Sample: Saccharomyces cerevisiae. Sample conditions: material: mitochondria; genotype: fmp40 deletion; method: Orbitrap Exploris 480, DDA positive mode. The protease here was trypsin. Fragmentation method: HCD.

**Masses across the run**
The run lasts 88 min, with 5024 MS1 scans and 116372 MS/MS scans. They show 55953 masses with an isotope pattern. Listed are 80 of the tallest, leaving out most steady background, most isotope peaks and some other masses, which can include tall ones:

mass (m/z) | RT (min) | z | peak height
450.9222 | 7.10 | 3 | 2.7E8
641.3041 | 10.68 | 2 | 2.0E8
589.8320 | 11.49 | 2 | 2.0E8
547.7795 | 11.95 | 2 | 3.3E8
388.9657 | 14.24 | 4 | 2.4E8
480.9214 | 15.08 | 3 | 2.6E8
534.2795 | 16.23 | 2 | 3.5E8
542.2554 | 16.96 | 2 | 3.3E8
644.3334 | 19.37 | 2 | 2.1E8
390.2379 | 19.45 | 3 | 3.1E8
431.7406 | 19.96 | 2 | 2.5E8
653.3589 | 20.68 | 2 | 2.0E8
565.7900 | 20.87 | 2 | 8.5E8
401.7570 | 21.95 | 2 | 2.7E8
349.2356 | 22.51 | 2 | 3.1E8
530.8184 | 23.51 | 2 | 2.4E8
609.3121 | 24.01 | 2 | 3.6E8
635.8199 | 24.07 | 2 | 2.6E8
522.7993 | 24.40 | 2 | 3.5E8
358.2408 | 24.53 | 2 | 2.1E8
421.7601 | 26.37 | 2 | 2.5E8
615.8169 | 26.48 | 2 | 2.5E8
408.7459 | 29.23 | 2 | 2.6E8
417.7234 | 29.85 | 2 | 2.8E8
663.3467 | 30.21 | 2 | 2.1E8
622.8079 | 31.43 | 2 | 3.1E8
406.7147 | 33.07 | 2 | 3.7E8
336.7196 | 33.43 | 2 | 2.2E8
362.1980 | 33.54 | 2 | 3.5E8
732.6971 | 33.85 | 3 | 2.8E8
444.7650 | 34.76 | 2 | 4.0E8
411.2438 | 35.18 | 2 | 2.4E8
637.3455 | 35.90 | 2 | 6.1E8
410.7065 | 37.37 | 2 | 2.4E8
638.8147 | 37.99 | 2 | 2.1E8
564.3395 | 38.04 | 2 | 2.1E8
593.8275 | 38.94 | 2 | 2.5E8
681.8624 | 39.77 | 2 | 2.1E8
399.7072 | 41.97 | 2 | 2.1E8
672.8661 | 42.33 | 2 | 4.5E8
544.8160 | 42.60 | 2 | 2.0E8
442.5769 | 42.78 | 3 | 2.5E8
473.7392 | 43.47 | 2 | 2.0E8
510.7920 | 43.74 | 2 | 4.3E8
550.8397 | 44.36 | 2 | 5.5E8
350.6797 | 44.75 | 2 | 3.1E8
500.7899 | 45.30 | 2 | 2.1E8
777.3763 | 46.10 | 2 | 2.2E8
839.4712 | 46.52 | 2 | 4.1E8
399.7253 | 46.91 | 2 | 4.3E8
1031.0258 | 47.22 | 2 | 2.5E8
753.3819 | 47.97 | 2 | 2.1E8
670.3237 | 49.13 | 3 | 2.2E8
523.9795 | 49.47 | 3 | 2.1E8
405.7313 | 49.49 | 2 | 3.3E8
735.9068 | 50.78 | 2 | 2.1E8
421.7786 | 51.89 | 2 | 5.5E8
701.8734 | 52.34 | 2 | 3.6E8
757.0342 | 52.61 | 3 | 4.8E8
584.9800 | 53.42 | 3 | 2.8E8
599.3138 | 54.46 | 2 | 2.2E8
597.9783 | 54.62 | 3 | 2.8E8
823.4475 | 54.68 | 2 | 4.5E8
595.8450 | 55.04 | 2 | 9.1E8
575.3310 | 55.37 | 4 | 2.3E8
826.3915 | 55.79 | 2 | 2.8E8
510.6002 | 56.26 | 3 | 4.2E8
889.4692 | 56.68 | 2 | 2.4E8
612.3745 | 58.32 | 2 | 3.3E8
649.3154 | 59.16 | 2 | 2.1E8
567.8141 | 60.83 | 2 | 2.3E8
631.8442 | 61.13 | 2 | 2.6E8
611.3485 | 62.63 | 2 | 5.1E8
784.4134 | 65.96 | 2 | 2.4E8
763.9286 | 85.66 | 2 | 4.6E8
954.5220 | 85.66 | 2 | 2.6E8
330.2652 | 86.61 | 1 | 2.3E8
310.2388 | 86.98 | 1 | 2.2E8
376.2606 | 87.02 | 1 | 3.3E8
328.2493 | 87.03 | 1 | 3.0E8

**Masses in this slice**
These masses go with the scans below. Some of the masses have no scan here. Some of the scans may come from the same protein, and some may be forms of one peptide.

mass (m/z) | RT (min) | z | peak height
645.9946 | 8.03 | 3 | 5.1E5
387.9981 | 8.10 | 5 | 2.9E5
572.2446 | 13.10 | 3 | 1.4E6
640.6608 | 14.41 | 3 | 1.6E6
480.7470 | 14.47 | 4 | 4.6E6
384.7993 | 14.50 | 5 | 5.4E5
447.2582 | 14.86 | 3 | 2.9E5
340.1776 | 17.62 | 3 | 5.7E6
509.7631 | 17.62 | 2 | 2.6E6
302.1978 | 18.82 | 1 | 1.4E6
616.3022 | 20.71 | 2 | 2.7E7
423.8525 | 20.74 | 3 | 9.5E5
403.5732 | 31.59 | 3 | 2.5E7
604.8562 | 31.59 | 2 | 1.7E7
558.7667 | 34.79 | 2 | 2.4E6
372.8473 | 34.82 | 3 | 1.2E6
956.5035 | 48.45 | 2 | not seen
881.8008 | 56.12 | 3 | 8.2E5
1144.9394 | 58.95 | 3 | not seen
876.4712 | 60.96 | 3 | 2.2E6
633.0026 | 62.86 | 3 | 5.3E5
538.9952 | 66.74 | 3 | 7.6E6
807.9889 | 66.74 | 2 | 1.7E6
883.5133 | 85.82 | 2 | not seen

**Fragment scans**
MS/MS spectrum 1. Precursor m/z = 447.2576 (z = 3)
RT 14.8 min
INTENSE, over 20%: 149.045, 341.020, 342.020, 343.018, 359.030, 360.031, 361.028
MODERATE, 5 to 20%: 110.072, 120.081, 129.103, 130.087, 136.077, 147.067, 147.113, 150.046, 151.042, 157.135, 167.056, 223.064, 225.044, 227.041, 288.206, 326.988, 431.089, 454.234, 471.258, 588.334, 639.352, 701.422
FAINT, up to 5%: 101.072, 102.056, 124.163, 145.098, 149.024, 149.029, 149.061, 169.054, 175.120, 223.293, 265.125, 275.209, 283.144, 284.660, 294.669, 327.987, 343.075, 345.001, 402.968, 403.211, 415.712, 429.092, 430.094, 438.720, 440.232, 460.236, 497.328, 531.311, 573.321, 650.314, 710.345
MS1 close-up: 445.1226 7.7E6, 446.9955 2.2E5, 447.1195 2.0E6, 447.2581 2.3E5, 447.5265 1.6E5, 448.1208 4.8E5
Fragment assignments:
- y_1-H2O, 129.103
- b_4, 471.258
- y_5, 588.334
- y_1, 147.113
- y_6, 701.422
- b_4-NH3, 454.234
- y_1-NH3, 130.087
- b_6, 639.352
- y_4, 531.311
- y_5²⁺, 294.669
- b_5²⁺, 284.660
Leading candidate: KLDNPAIGPMRK, strong
Source protein: Heme A synthase COX15 (COX15, P40086)

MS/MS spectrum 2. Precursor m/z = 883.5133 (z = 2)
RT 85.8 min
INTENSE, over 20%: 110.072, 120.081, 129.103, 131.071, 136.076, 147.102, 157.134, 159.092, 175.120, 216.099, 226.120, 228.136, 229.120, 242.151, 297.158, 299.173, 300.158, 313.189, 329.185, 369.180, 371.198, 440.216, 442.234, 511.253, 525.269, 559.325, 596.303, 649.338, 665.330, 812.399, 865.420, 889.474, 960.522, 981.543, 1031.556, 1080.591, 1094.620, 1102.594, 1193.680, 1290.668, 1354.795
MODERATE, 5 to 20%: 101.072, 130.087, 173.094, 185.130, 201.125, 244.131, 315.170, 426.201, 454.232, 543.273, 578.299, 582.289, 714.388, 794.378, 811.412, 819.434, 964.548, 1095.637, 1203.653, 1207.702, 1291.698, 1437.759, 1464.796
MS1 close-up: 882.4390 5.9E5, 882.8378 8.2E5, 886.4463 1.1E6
Fragment assignments:
- y_9, 981.543
- imm F, 120.081
- b_3, 242.151
- b_4, 313.189
- y_1-H2O, 129.103
- imm Y, 136.076
- y_10, 1094.620
- a_2, 157.134
- int. GAV, 228.136
- b_6, 559.325
- y_12, 1354.795
- int. PAVYFA, 649.338
- b_2, 185.130
- y_11, 1207.702
- int. PAVYF, 578.299
- y_6, 714.388
- y_1-NH3, 130.087
Leading candidate: AIGAVFILPAVYFAVSK, strong
Source protein: Heme A synthase COX15 (COX15, P40086)

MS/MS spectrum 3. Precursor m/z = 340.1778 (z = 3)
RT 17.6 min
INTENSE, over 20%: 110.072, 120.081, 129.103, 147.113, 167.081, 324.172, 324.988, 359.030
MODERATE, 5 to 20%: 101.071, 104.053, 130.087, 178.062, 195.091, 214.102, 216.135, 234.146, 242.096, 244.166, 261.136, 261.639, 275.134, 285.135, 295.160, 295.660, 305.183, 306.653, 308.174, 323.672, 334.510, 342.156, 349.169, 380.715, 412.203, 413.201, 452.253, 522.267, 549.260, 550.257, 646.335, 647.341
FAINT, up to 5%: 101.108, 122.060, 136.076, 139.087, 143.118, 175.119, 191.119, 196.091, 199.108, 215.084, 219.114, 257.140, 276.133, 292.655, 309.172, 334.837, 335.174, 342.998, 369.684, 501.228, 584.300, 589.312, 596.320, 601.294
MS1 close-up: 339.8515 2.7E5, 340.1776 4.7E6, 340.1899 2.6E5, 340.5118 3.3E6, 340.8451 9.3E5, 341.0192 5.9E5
Fragment assignments:
- imm F, 120.081
- imm H, 110.072
- y_1-H2O, 129.103
- y_1, 147.113
- y_2, 234.146
- y_1-NH3, 130.087
- y_4, 452.253
- y_6²⁺, 323.672
- y_3, 305.183
- imm M, 104.053
- y_5²⁺, 295.160
- b_5-H2O²⁺, 275.134
- b_4-H2O, 412.203
- int. GHF, 342.156
- b_5-H2O, 549.260
- y_6, 646.335
- y_2-H2O, 216.135
- b_2-H2O, 242.096
- int. LGH, 308.174
- a_1, 101.071
- y_5, 589.312
- imm K, 101.108
Leading candidate: QMLGHFASK, very strong
Source protein: Large ribosomal subunit protein uL3m (MRPL9, P31334)

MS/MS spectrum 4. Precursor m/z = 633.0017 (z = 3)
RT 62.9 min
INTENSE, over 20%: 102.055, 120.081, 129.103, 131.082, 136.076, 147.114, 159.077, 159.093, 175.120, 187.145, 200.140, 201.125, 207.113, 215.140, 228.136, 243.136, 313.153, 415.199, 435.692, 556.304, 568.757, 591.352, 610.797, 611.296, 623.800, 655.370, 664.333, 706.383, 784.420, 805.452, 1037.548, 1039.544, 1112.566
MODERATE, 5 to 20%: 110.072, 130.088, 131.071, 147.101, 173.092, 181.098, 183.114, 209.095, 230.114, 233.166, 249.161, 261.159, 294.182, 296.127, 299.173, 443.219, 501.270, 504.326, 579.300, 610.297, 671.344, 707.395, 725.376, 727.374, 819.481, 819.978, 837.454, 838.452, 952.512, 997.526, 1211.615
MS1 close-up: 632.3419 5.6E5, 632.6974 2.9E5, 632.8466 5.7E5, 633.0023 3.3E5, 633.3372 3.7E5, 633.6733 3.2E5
Fragment assignments:
- a_2, 131.082
- y_6, 784.420
- b_2, 159.077
- b_4-H2O, 313.153
- y_1, 175.120
- y_9, 1112.566
- y_4, 556.304
- imm E, 102.055
- y_5, 655.370
- y_10, 1211.615
- y_3, 443.219
- b_3, 230.114
- y_8, 997.526
- y_12²⁺, 727.374
- imm H, 110.072
Leading candidate: SAATILEVN[Deamidated]NVEVIMHR, strong
Source protein: Large ribosomal subunit protein uL3m (MRPL9, P31334)

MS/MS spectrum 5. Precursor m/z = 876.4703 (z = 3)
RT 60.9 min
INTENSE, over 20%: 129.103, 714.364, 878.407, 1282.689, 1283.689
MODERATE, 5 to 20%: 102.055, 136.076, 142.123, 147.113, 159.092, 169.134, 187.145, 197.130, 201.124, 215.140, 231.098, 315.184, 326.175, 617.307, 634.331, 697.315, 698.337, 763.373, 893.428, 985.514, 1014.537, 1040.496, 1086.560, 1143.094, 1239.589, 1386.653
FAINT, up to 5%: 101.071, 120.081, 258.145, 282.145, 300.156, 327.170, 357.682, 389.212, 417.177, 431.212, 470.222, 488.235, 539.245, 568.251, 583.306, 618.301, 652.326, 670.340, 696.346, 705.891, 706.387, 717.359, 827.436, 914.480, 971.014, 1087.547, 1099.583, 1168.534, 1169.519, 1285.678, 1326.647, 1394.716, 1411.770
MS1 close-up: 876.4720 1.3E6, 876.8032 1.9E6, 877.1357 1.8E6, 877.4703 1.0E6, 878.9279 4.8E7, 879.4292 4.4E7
Fragment assignments:
- y_6, 714.364
- y_12 13C, 1283.689
- y_1-H2O, 129.103
- y_12, 1282.689
- b_2-H2O, 197.130
- a_2, 187.145
- imm W, 159.092
- y_5, 617.307
- b_2, 215.140
- b_3-H2O, 326.175
- y_10, 1086.560
- y_9, 985.514
- y_1, 147.113
- imm E, 102.055
- y_6²⁺, 357.682
- int. TEW, 417.177
- b_5-H2O, 470.222
- y_2-NH3, 258.145
- b_4, 431.212
- y_13²⁺ 13C, 706.387
- y_3, 389.212
- int. PPMNQ, 568.251
- b_6-H2O, 583.306
- y_13²⁺, 705.891
- y_7, 827.436
- b_5, 488.235
- imm Q, 101.071
- b_7-H2O, 670.340
Leading candidate: LTESGLSITEWKPVTGTLPPMNQK, very strong
Source protein: Heme A synthase COX15 (COX15, P40086)

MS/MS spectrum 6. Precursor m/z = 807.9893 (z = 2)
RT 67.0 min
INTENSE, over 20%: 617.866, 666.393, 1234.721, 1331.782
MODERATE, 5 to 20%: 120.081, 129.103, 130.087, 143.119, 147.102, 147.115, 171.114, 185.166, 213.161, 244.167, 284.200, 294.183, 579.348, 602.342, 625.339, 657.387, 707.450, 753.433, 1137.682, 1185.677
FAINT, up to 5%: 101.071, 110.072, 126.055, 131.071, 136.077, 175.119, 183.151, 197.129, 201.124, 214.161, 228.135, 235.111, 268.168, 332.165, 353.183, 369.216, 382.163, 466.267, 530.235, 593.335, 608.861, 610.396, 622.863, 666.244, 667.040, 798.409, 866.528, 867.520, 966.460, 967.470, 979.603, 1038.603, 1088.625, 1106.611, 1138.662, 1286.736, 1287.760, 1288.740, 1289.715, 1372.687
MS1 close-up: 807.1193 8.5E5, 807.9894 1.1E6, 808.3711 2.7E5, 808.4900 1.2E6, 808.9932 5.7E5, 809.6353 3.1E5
Fragment assignments:
- y_12²⁺, 666.393
- y_12, 1331.782
- y_11, 1234.721
- y_11²⁺, 617.866
- y_12-H2O²⁺, 657.387
- y_5, 625.339
- imm F, 120.081
- y_1-H2O, 129.103
- b_12-NH3²⁺, 579.348
- b_2, 171.114
- y_1, 147.115
- y_10, 1137.682
- y_2, 294.183
- a_2, 143.119
- y_6, 753.433
- y_1-NH3, 130.087
- b_3, 284.200
- y_7, 866.528
- int. PPGTL, 466.267
- y_8, 979.603
- int. PPGT, 353.183
- int. PGTLLK, 610.396
- int. PGTL, 369.216
- y_11-H2O²⁺, 608.861
- int. SF, 235.111
- int. PSF, 332.165
Leading candidate: GLIPPGTLLKPSFFK, very strong
Source protein: Large ribosomal subunit protein uL3m (MRPL9, P31334)

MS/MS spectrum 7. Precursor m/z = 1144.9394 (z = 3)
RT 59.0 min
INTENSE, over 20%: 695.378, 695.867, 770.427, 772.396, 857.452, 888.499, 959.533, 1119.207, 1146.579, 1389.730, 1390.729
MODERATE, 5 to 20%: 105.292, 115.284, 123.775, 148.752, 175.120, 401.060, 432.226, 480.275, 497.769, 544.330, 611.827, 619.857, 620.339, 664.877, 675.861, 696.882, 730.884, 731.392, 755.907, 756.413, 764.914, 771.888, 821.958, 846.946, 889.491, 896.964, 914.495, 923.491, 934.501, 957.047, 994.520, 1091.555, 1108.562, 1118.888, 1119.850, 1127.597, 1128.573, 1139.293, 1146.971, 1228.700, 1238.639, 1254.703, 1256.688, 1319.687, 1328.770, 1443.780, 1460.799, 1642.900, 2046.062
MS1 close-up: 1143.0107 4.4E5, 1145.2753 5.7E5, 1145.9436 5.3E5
Fragment assignments:
- y_13 13C, 1390.729
- b_9, 959.533
- y_13, 1389.730
- y_7, 770.427
- y_13²⁺, 695.378
- y_8, 857.452
- b_8, 888.499
- b_7-NH3, 772.396
- y_10, 1108.562
- b_15²⁺, 764.914
- y_14, 1460.799
- b_15-NH3²⁺, 756.413
- b_15-H2O²⁺, 755.907
- y_9, 994.520
- y_14²⁺ 13C, 731.392
- y_14²⁺, 730.884
- b_12-NH3²⁺, 620.339
- y_5, 544.330
- b_12-H2O²⁺, 619.857
- y_1, 175.120
- y_9²⁺, 497.769
- b_12, 1256.688
- b_9²⁺, 480.275
- b_4, 432.226
- y_28-H2O²⁺, 1443.780
Leading candidate: SSTRPFLVAPSIANSITTEAPAINHSPELANAR, strong
Source protein: Large ribosomal subunit protein uL3m (MRPL9, P31334)

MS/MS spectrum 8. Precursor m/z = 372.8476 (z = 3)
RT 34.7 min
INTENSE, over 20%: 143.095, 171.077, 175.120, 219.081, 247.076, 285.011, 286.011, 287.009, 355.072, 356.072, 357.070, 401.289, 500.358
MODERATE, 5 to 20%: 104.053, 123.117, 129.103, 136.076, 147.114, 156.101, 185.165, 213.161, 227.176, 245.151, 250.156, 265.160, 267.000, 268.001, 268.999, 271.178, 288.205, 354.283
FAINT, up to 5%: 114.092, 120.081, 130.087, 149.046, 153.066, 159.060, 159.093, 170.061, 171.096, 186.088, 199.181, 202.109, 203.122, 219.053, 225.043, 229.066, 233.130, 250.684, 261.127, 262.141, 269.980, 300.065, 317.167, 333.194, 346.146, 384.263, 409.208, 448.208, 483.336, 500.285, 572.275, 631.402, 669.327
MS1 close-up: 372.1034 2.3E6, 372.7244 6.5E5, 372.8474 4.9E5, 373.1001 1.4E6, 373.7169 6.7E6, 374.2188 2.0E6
Fragment assignments:
- imm M, 104.053
- y_1, 147.114
- y_1-H2O, 129.103
- imm Y, 136.076
- y_1-NH3, 130.087
- b_3, 317.167
- b_4, 448.208
- y_3, 409.208
- imm F, 120.081
- y_2, 262.141
- y_4, 572.275
- y_5, 669.327
Leading candidate: KGMMPYFDK, strong
Source protein: Large ribosomal subunit protein uL3m (MRPL9, P31334)

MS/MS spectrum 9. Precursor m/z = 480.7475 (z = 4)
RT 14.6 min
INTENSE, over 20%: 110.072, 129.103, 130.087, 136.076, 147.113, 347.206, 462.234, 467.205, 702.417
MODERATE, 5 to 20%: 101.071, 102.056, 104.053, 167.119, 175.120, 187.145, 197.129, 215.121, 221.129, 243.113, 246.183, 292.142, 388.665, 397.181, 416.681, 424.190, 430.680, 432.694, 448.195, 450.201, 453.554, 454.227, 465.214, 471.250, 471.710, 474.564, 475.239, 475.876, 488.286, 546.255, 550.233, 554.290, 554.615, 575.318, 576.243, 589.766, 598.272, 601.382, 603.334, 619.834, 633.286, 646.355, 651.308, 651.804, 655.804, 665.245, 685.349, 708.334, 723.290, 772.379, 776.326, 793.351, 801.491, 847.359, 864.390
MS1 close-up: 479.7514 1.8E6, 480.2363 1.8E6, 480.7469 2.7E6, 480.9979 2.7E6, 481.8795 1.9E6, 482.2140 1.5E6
Fragment assignments:
- imm H, 110.072
- y_1-H2O, 129.103
- y_6, 702.417
- y_1, 147.113
- y_1-NH3, 130.087
- imm M, 104.053
- y_12²⁺, 685.349
- y_15³⁺, 554.290
- y_7, 801.491
- imm Q, 101.071
- y_4, 488.286
- b_12-NH3²⁺, 651.804
- int. PGH, 292.142
- y_11²⁺, 619.834
- imm E, 102.056
- b_13-NH3²⁺, 708.334
- b_12-H2O²⁺, 651.308
- y_2, 246.183
Leading candidate: KMPGHMGNEHVTIQNVK, strong
Source protein: Large ribosomal subunit protein uL3m (MRPL9, P31334)

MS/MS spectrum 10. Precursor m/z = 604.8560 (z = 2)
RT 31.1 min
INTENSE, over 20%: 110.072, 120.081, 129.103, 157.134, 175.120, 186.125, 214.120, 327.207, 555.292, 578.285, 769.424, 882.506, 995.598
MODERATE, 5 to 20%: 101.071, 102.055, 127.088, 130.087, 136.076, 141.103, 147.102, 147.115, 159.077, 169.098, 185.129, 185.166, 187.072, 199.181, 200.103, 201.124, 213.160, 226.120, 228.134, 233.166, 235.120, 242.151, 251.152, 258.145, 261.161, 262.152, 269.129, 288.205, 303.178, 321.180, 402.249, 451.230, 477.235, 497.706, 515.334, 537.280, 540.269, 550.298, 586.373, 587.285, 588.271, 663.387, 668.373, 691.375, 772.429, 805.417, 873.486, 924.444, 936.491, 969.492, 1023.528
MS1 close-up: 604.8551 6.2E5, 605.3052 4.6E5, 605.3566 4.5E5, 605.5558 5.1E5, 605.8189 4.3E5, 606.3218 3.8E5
Fragment assignments:
- a_2, 186.125
- y_5, 555.292
- b_2, 214.120
- y_7, 769.424
- y_8, 882.506
- y_9, 995.598
- y_1-H2O, 129.103
- imm H, 110.072
- b_3, 327.207
- y_1, 147.115
- y_1-NH3, 130.087
- int. VI-CO, 185.166
- y_5-H2O, 537.280
- int. PH, 235.120
- y_6, 668.373
- int. VI, 213.160
- y_3, 321.180
Leading candidate: NVIITLPHSSK, very strong
Source protein: Heme A synthase COX15 (COX15, P40086)

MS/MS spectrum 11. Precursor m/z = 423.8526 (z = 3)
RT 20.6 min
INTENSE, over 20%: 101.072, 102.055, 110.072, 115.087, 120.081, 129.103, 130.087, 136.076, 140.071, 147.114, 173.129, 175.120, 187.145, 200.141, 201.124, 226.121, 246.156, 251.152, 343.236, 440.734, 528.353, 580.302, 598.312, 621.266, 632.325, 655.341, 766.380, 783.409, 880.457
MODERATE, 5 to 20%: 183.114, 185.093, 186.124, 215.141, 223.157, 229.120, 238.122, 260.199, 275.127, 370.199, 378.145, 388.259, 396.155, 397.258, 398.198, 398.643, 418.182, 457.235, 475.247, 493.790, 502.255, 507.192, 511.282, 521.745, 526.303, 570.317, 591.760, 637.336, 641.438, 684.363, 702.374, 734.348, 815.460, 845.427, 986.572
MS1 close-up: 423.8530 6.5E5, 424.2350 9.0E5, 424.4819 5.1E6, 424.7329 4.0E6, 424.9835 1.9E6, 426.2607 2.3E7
Fragment assignments:
- y_2, 246.156
- imm Q, 101.072
- y_1, 175.120
- y_4-NH3, 457.235
- parent-NH3³⁺, 418.182
- y_10²⁺, 591.760
- y_4-NH3²⁺, 229.120
Leading candidate: SGLDQEQLDAR + a calcium ion in place of two protons (+37.947 Da) (site open), very weak
Source protein: Heme A synthase COX15 (COX15, P40086), if the peptide is right

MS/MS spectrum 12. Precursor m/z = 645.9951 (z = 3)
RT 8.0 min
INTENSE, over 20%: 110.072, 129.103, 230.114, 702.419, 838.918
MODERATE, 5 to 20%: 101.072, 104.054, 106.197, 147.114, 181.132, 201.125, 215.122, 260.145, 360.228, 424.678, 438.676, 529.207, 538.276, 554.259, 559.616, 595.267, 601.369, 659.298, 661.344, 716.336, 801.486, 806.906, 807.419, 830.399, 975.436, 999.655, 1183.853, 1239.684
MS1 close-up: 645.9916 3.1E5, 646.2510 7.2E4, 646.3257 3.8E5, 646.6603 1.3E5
Relative to scan 9, the neutral mass is about 16.00 Da heavier. The peaks in common include that scan's y_1, y_6 and y_7. Moved by the same mass, divided by the ion's charge: that scan's y_15³⁺ to 559.616.
Fragment assignments:
- y_1-H2O, 129.103
- y_6, 702.419
- y_15²⁺, 838.918
- imm H, 110.072
- y_15³⁺, 559.616
- b_13-NH3²⁺, 716.336
- y_7, 801.486
- y_15-NH3²⁺, 830.399
- imm Q, 101.072
- y_1, 147.114
- y_3, 360.228
- b_2, 260.145
- y_5, 601.369
- imm M, 104.054
- b_12-H2O²⁺, 659.298
Leading candidate: KMPGHM[Oxidation]GNEHVTIQNVK, strong
Source protein: Large ribosomal subunit protein uL3m (MRPL9, P31334)

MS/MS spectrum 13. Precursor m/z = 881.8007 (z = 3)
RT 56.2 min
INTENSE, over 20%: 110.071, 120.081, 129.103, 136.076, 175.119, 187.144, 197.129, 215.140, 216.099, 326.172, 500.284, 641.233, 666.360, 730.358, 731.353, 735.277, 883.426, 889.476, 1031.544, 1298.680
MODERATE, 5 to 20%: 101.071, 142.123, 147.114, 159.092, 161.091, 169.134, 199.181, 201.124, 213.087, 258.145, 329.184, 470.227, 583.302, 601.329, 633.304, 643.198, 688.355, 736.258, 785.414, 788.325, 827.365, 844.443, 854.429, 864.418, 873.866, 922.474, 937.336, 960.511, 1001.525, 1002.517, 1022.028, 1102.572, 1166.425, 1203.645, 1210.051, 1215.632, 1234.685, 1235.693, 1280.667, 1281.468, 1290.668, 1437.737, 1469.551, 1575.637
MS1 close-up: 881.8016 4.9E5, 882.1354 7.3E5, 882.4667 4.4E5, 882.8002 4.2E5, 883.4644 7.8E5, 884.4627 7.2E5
Against scan 5, the neutral mass is about 15.99 Da heavier. Shared peaks include scan 5's b_2 and y_1. Shifted by that mass: scan 5's y_5 to 633.304, y_6 to 730.358, y_9 to 1001.525, y_10 to 1102.572, y_12 to 1298.680.
Fragment assignments:
- y_6, 730.358
- y_6-CH4SO, 666.360
- y_1-H2O, 129.103
- y_12, 1298.680
- b_2, 215.140
- a_2, 187.144
- b_2-H2O, 197.129
- b_3-H2O, 326.172
- b_10, 1031.544
- imm W, 159.092
- b_5-H2O, 470.227
- y_5, 633.304
- b_6, 601.329
- y_10, 1102.572
- y_12-CH4SO 13C, 1235.693
- y_18²⁺, 1022.028
- y_12-CH4SO, 1234.685
- imm Q, 101.071
- y_1, 147.114
- y_2-NH3, 258.145
- b_6-H2O, 583.302
- b_7, 688.355
- y_9, 1001.525
- y_12-H2O, 1280.667
Leading candidate: LTESGLSITEWKPVTGTLPPM[Oxidation]NQK, strong
Source protein: Heme A synthase COX15 (COX15, P40086)

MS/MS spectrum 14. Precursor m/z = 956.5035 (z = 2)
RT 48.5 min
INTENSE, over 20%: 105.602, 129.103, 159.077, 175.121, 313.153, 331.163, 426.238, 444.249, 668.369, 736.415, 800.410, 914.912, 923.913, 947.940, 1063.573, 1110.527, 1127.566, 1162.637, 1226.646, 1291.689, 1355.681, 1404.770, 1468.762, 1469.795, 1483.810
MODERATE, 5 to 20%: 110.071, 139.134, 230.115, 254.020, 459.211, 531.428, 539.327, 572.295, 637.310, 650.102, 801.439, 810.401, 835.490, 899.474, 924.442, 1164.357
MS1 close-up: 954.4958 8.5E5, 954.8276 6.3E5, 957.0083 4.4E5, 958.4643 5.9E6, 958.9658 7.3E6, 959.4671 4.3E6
Against scan 4, this peptide measures about 15.01 Da heavier. The peaks in common include that scan's b_2, b_3 and y_1. Moved by the same mass: that scan's y_9 to 1127.566, y_10 to 1226.646.
Fragment assignments:
- b_4-H2O, 313.153
- b_5-H2O, 426.238
- y_11, 1355.681
- y_10, 1226.646
- b_4, 331.163
- y_9, 1127.566
- y_9-CH4SO, 1063.573
- y_12, 1468.762
- y_11-CH4SO, 1291.689
- y_6, 800.410
- y_12-CH4SO, 1404.770
- y_6-CH4SO, 736.415
- b_5, 444.249
- y_1, 175.121
- y_10-CH4SO, 1162.637
- b_2, 159.077
- b_7-H2O, 668.369
- y_9-NH3, 1110.527
- imm H, 110.071
- b_6-H2O, 539.327
- b_3, 230.115
- y_4, 572.295
- y_3, 459.211
Leading candidate: SAATILEVNNVEVIM[Oxidation]HR, very strong
Source protein: Large ribosomal subunit protein uL3m (MRPL9, P31334)

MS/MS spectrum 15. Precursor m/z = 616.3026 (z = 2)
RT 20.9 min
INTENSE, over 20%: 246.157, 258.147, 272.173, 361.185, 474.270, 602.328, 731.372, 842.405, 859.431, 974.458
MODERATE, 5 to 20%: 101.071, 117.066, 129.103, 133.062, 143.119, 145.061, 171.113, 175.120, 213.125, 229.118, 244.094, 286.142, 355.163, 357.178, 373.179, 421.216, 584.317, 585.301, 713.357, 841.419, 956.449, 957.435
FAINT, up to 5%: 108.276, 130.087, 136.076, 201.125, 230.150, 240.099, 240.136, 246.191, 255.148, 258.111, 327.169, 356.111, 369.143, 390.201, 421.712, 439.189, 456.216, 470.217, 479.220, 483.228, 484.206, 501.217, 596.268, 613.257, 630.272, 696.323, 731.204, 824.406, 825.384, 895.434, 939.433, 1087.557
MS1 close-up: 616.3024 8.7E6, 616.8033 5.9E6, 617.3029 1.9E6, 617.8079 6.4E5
Fragment assignments:
- y_2, 246.157
- y_8, 974.458
- y_6, 731.372
- y_7, 859.431
- y_5, 602.328
- y_7-NH3, 842.405
- y_3, 361.185
- y_4, 474.270
- b_3, 258.147
- b_2, 145.061
- y_1, 175.120
- y_8-NH3, 957.435
- int. DQ, 244.094
- int. LD, 229.118
- int. GL-CO, 143.119
- y_6-H2O, 713.357
- imm Q, 101.071
- y_5-NH3, 585.301
- int. GLD, 286.142
- y_7-H2O²⁺, 421.216
- int. GL, 171.113
- a_2, 117.066
- y_7-H2O, 841.419
- y_8-H2O, 956.449
- int. LDQ, 357.178
- b_4-H2O, 355.163
- y_5-H2O, 584.317
- int. QE, 258.111
- y_8-NH3²⁺, 479.220
- int. LD-CO, 201.125
- b_3-H2O, 240.136
- b_6, 630.272
- int. QE-H2O, 240.099
- a_3, 230.150
- b_5-NH3, 484.206
Leading candidate: SGLDQEQLDAR, very strong
Source protein: Heme A synthase COX15 (COX15, P40086)

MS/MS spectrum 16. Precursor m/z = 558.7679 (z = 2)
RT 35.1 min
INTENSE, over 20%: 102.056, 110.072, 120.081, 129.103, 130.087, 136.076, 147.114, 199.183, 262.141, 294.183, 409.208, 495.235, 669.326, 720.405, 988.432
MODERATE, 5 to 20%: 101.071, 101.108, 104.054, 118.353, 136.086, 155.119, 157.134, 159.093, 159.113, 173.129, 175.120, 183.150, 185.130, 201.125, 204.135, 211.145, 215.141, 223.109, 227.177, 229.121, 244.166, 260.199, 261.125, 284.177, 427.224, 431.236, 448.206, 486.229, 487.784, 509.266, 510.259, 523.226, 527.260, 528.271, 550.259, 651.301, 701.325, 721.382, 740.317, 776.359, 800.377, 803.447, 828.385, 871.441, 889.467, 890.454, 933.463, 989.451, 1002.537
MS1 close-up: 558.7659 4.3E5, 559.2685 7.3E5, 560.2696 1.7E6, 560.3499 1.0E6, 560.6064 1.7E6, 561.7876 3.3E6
Same neutral mass as scan 8, at another charge and at about the same time. Recurring here: scan 8's b_4, y_1, y_2, y_3 and y_5.
Fragment assignments:
- y_1-H2O, 129.103
- imm Y, 136.076
- imm F, 120.081
- y_1, 147.114
- y_1-NH3, 130.087
- y_5, 669.326
- y_3, 409.208
- y_2, 262.141
- y_8, 988.432
- a_1, 101.108
- y_6, 800.377
- imm M, 104.054
- b_4, 448.206
- parent-NH3²⁺, 550.259
Leading candidate: KGMMPYFDK, very strong
Source protein: Large ribosomal subunit protein uL3m (MRPL9, P31334)

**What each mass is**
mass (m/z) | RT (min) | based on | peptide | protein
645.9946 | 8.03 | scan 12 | KMPGHM[Oxidation]GNEHVTIQNVK | MRPL9
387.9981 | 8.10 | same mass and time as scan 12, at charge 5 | KMPGHM[Oxidation]GNEHVTIQNVK | MRPL9
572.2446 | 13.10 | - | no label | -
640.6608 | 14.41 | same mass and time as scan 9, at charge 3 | KMPGHMGNEHVTIQNVK | MRPL9
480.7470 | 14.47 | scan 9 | KMPGHMGNEHVTIQNVK | MRPL9
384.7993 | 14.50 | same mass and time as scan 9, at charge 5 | KMPGHMGNEHVTIQNVK | MRPL9
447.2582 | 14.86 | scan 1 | KLDNPAIGPMRK | COX15
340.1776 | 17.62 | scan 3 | QMLGHFASK | MRPL9
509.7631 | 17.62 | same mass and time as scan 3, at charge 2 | QMLGHFASK | MRPL9
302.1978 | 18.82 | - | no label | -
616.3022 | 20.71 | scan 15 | SGLDQEQLDAR | COX15
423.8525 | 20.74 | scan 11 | SGLDQEQLDAR with a calcium ion in place of two protons (+37.947 Da); the site is not settled (only a guess) | COX15, if the peptide is right
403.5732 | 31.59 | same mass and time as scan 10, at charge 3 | NVIITLPHSSK | COX15
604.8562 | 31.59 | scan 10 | NVIITLPHSSK | COX15
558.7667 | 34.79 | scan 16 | KGMMPYFDK | MRPL9
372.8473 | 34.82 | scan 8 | KGMMPYFDK | MRPL9
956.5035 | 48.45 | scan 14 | SAATILEVNNVEVIM[Oxidation]HR | MRPL9
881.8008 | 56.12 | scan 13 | LTESGLSITEWKPVTGTLPPM[Oxidation]NQK | COX15
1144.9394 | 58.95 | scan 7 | SSTRPFLVAPSIANSITTEAPAINHSPELANAR | MRPL9
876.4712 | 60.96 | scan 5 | LTESGLSITEWKPVTGTLPPMNQK | COX15
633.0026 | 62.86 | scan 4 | SAATILEVN[Deamidated]NVEVIMHR | MRPL9
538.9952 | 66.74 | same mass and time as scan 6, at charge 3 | GLIPPGTLLKPSFFK | MRPL9
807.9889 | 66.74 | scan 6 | GLIPPGTLLKPSFFK | MRPL9
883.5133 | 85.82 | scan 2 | AIGAVFILPAVYFAVSK | COX15

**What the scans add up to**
- Scans 1, 2, 5, 10, 13 and 15: 5 peptides of Heme A synthase COX15 (COX15, P40086). These scans cover residues 109-132, 175-191, 221-231, 282-293 and 458-468 of its 486 residues. Scan 11 may belong here too.
- Scans 3, 4, 6, 7, 8, 9, 12, 14 and 16: 6 peptides of Large ribosomal subunit protein uL3m (MRPL9, P31334). These scans cover residues 20-52, 66-74, 80-96, 121-129, 147-161 and 219-235 of its 269 residues.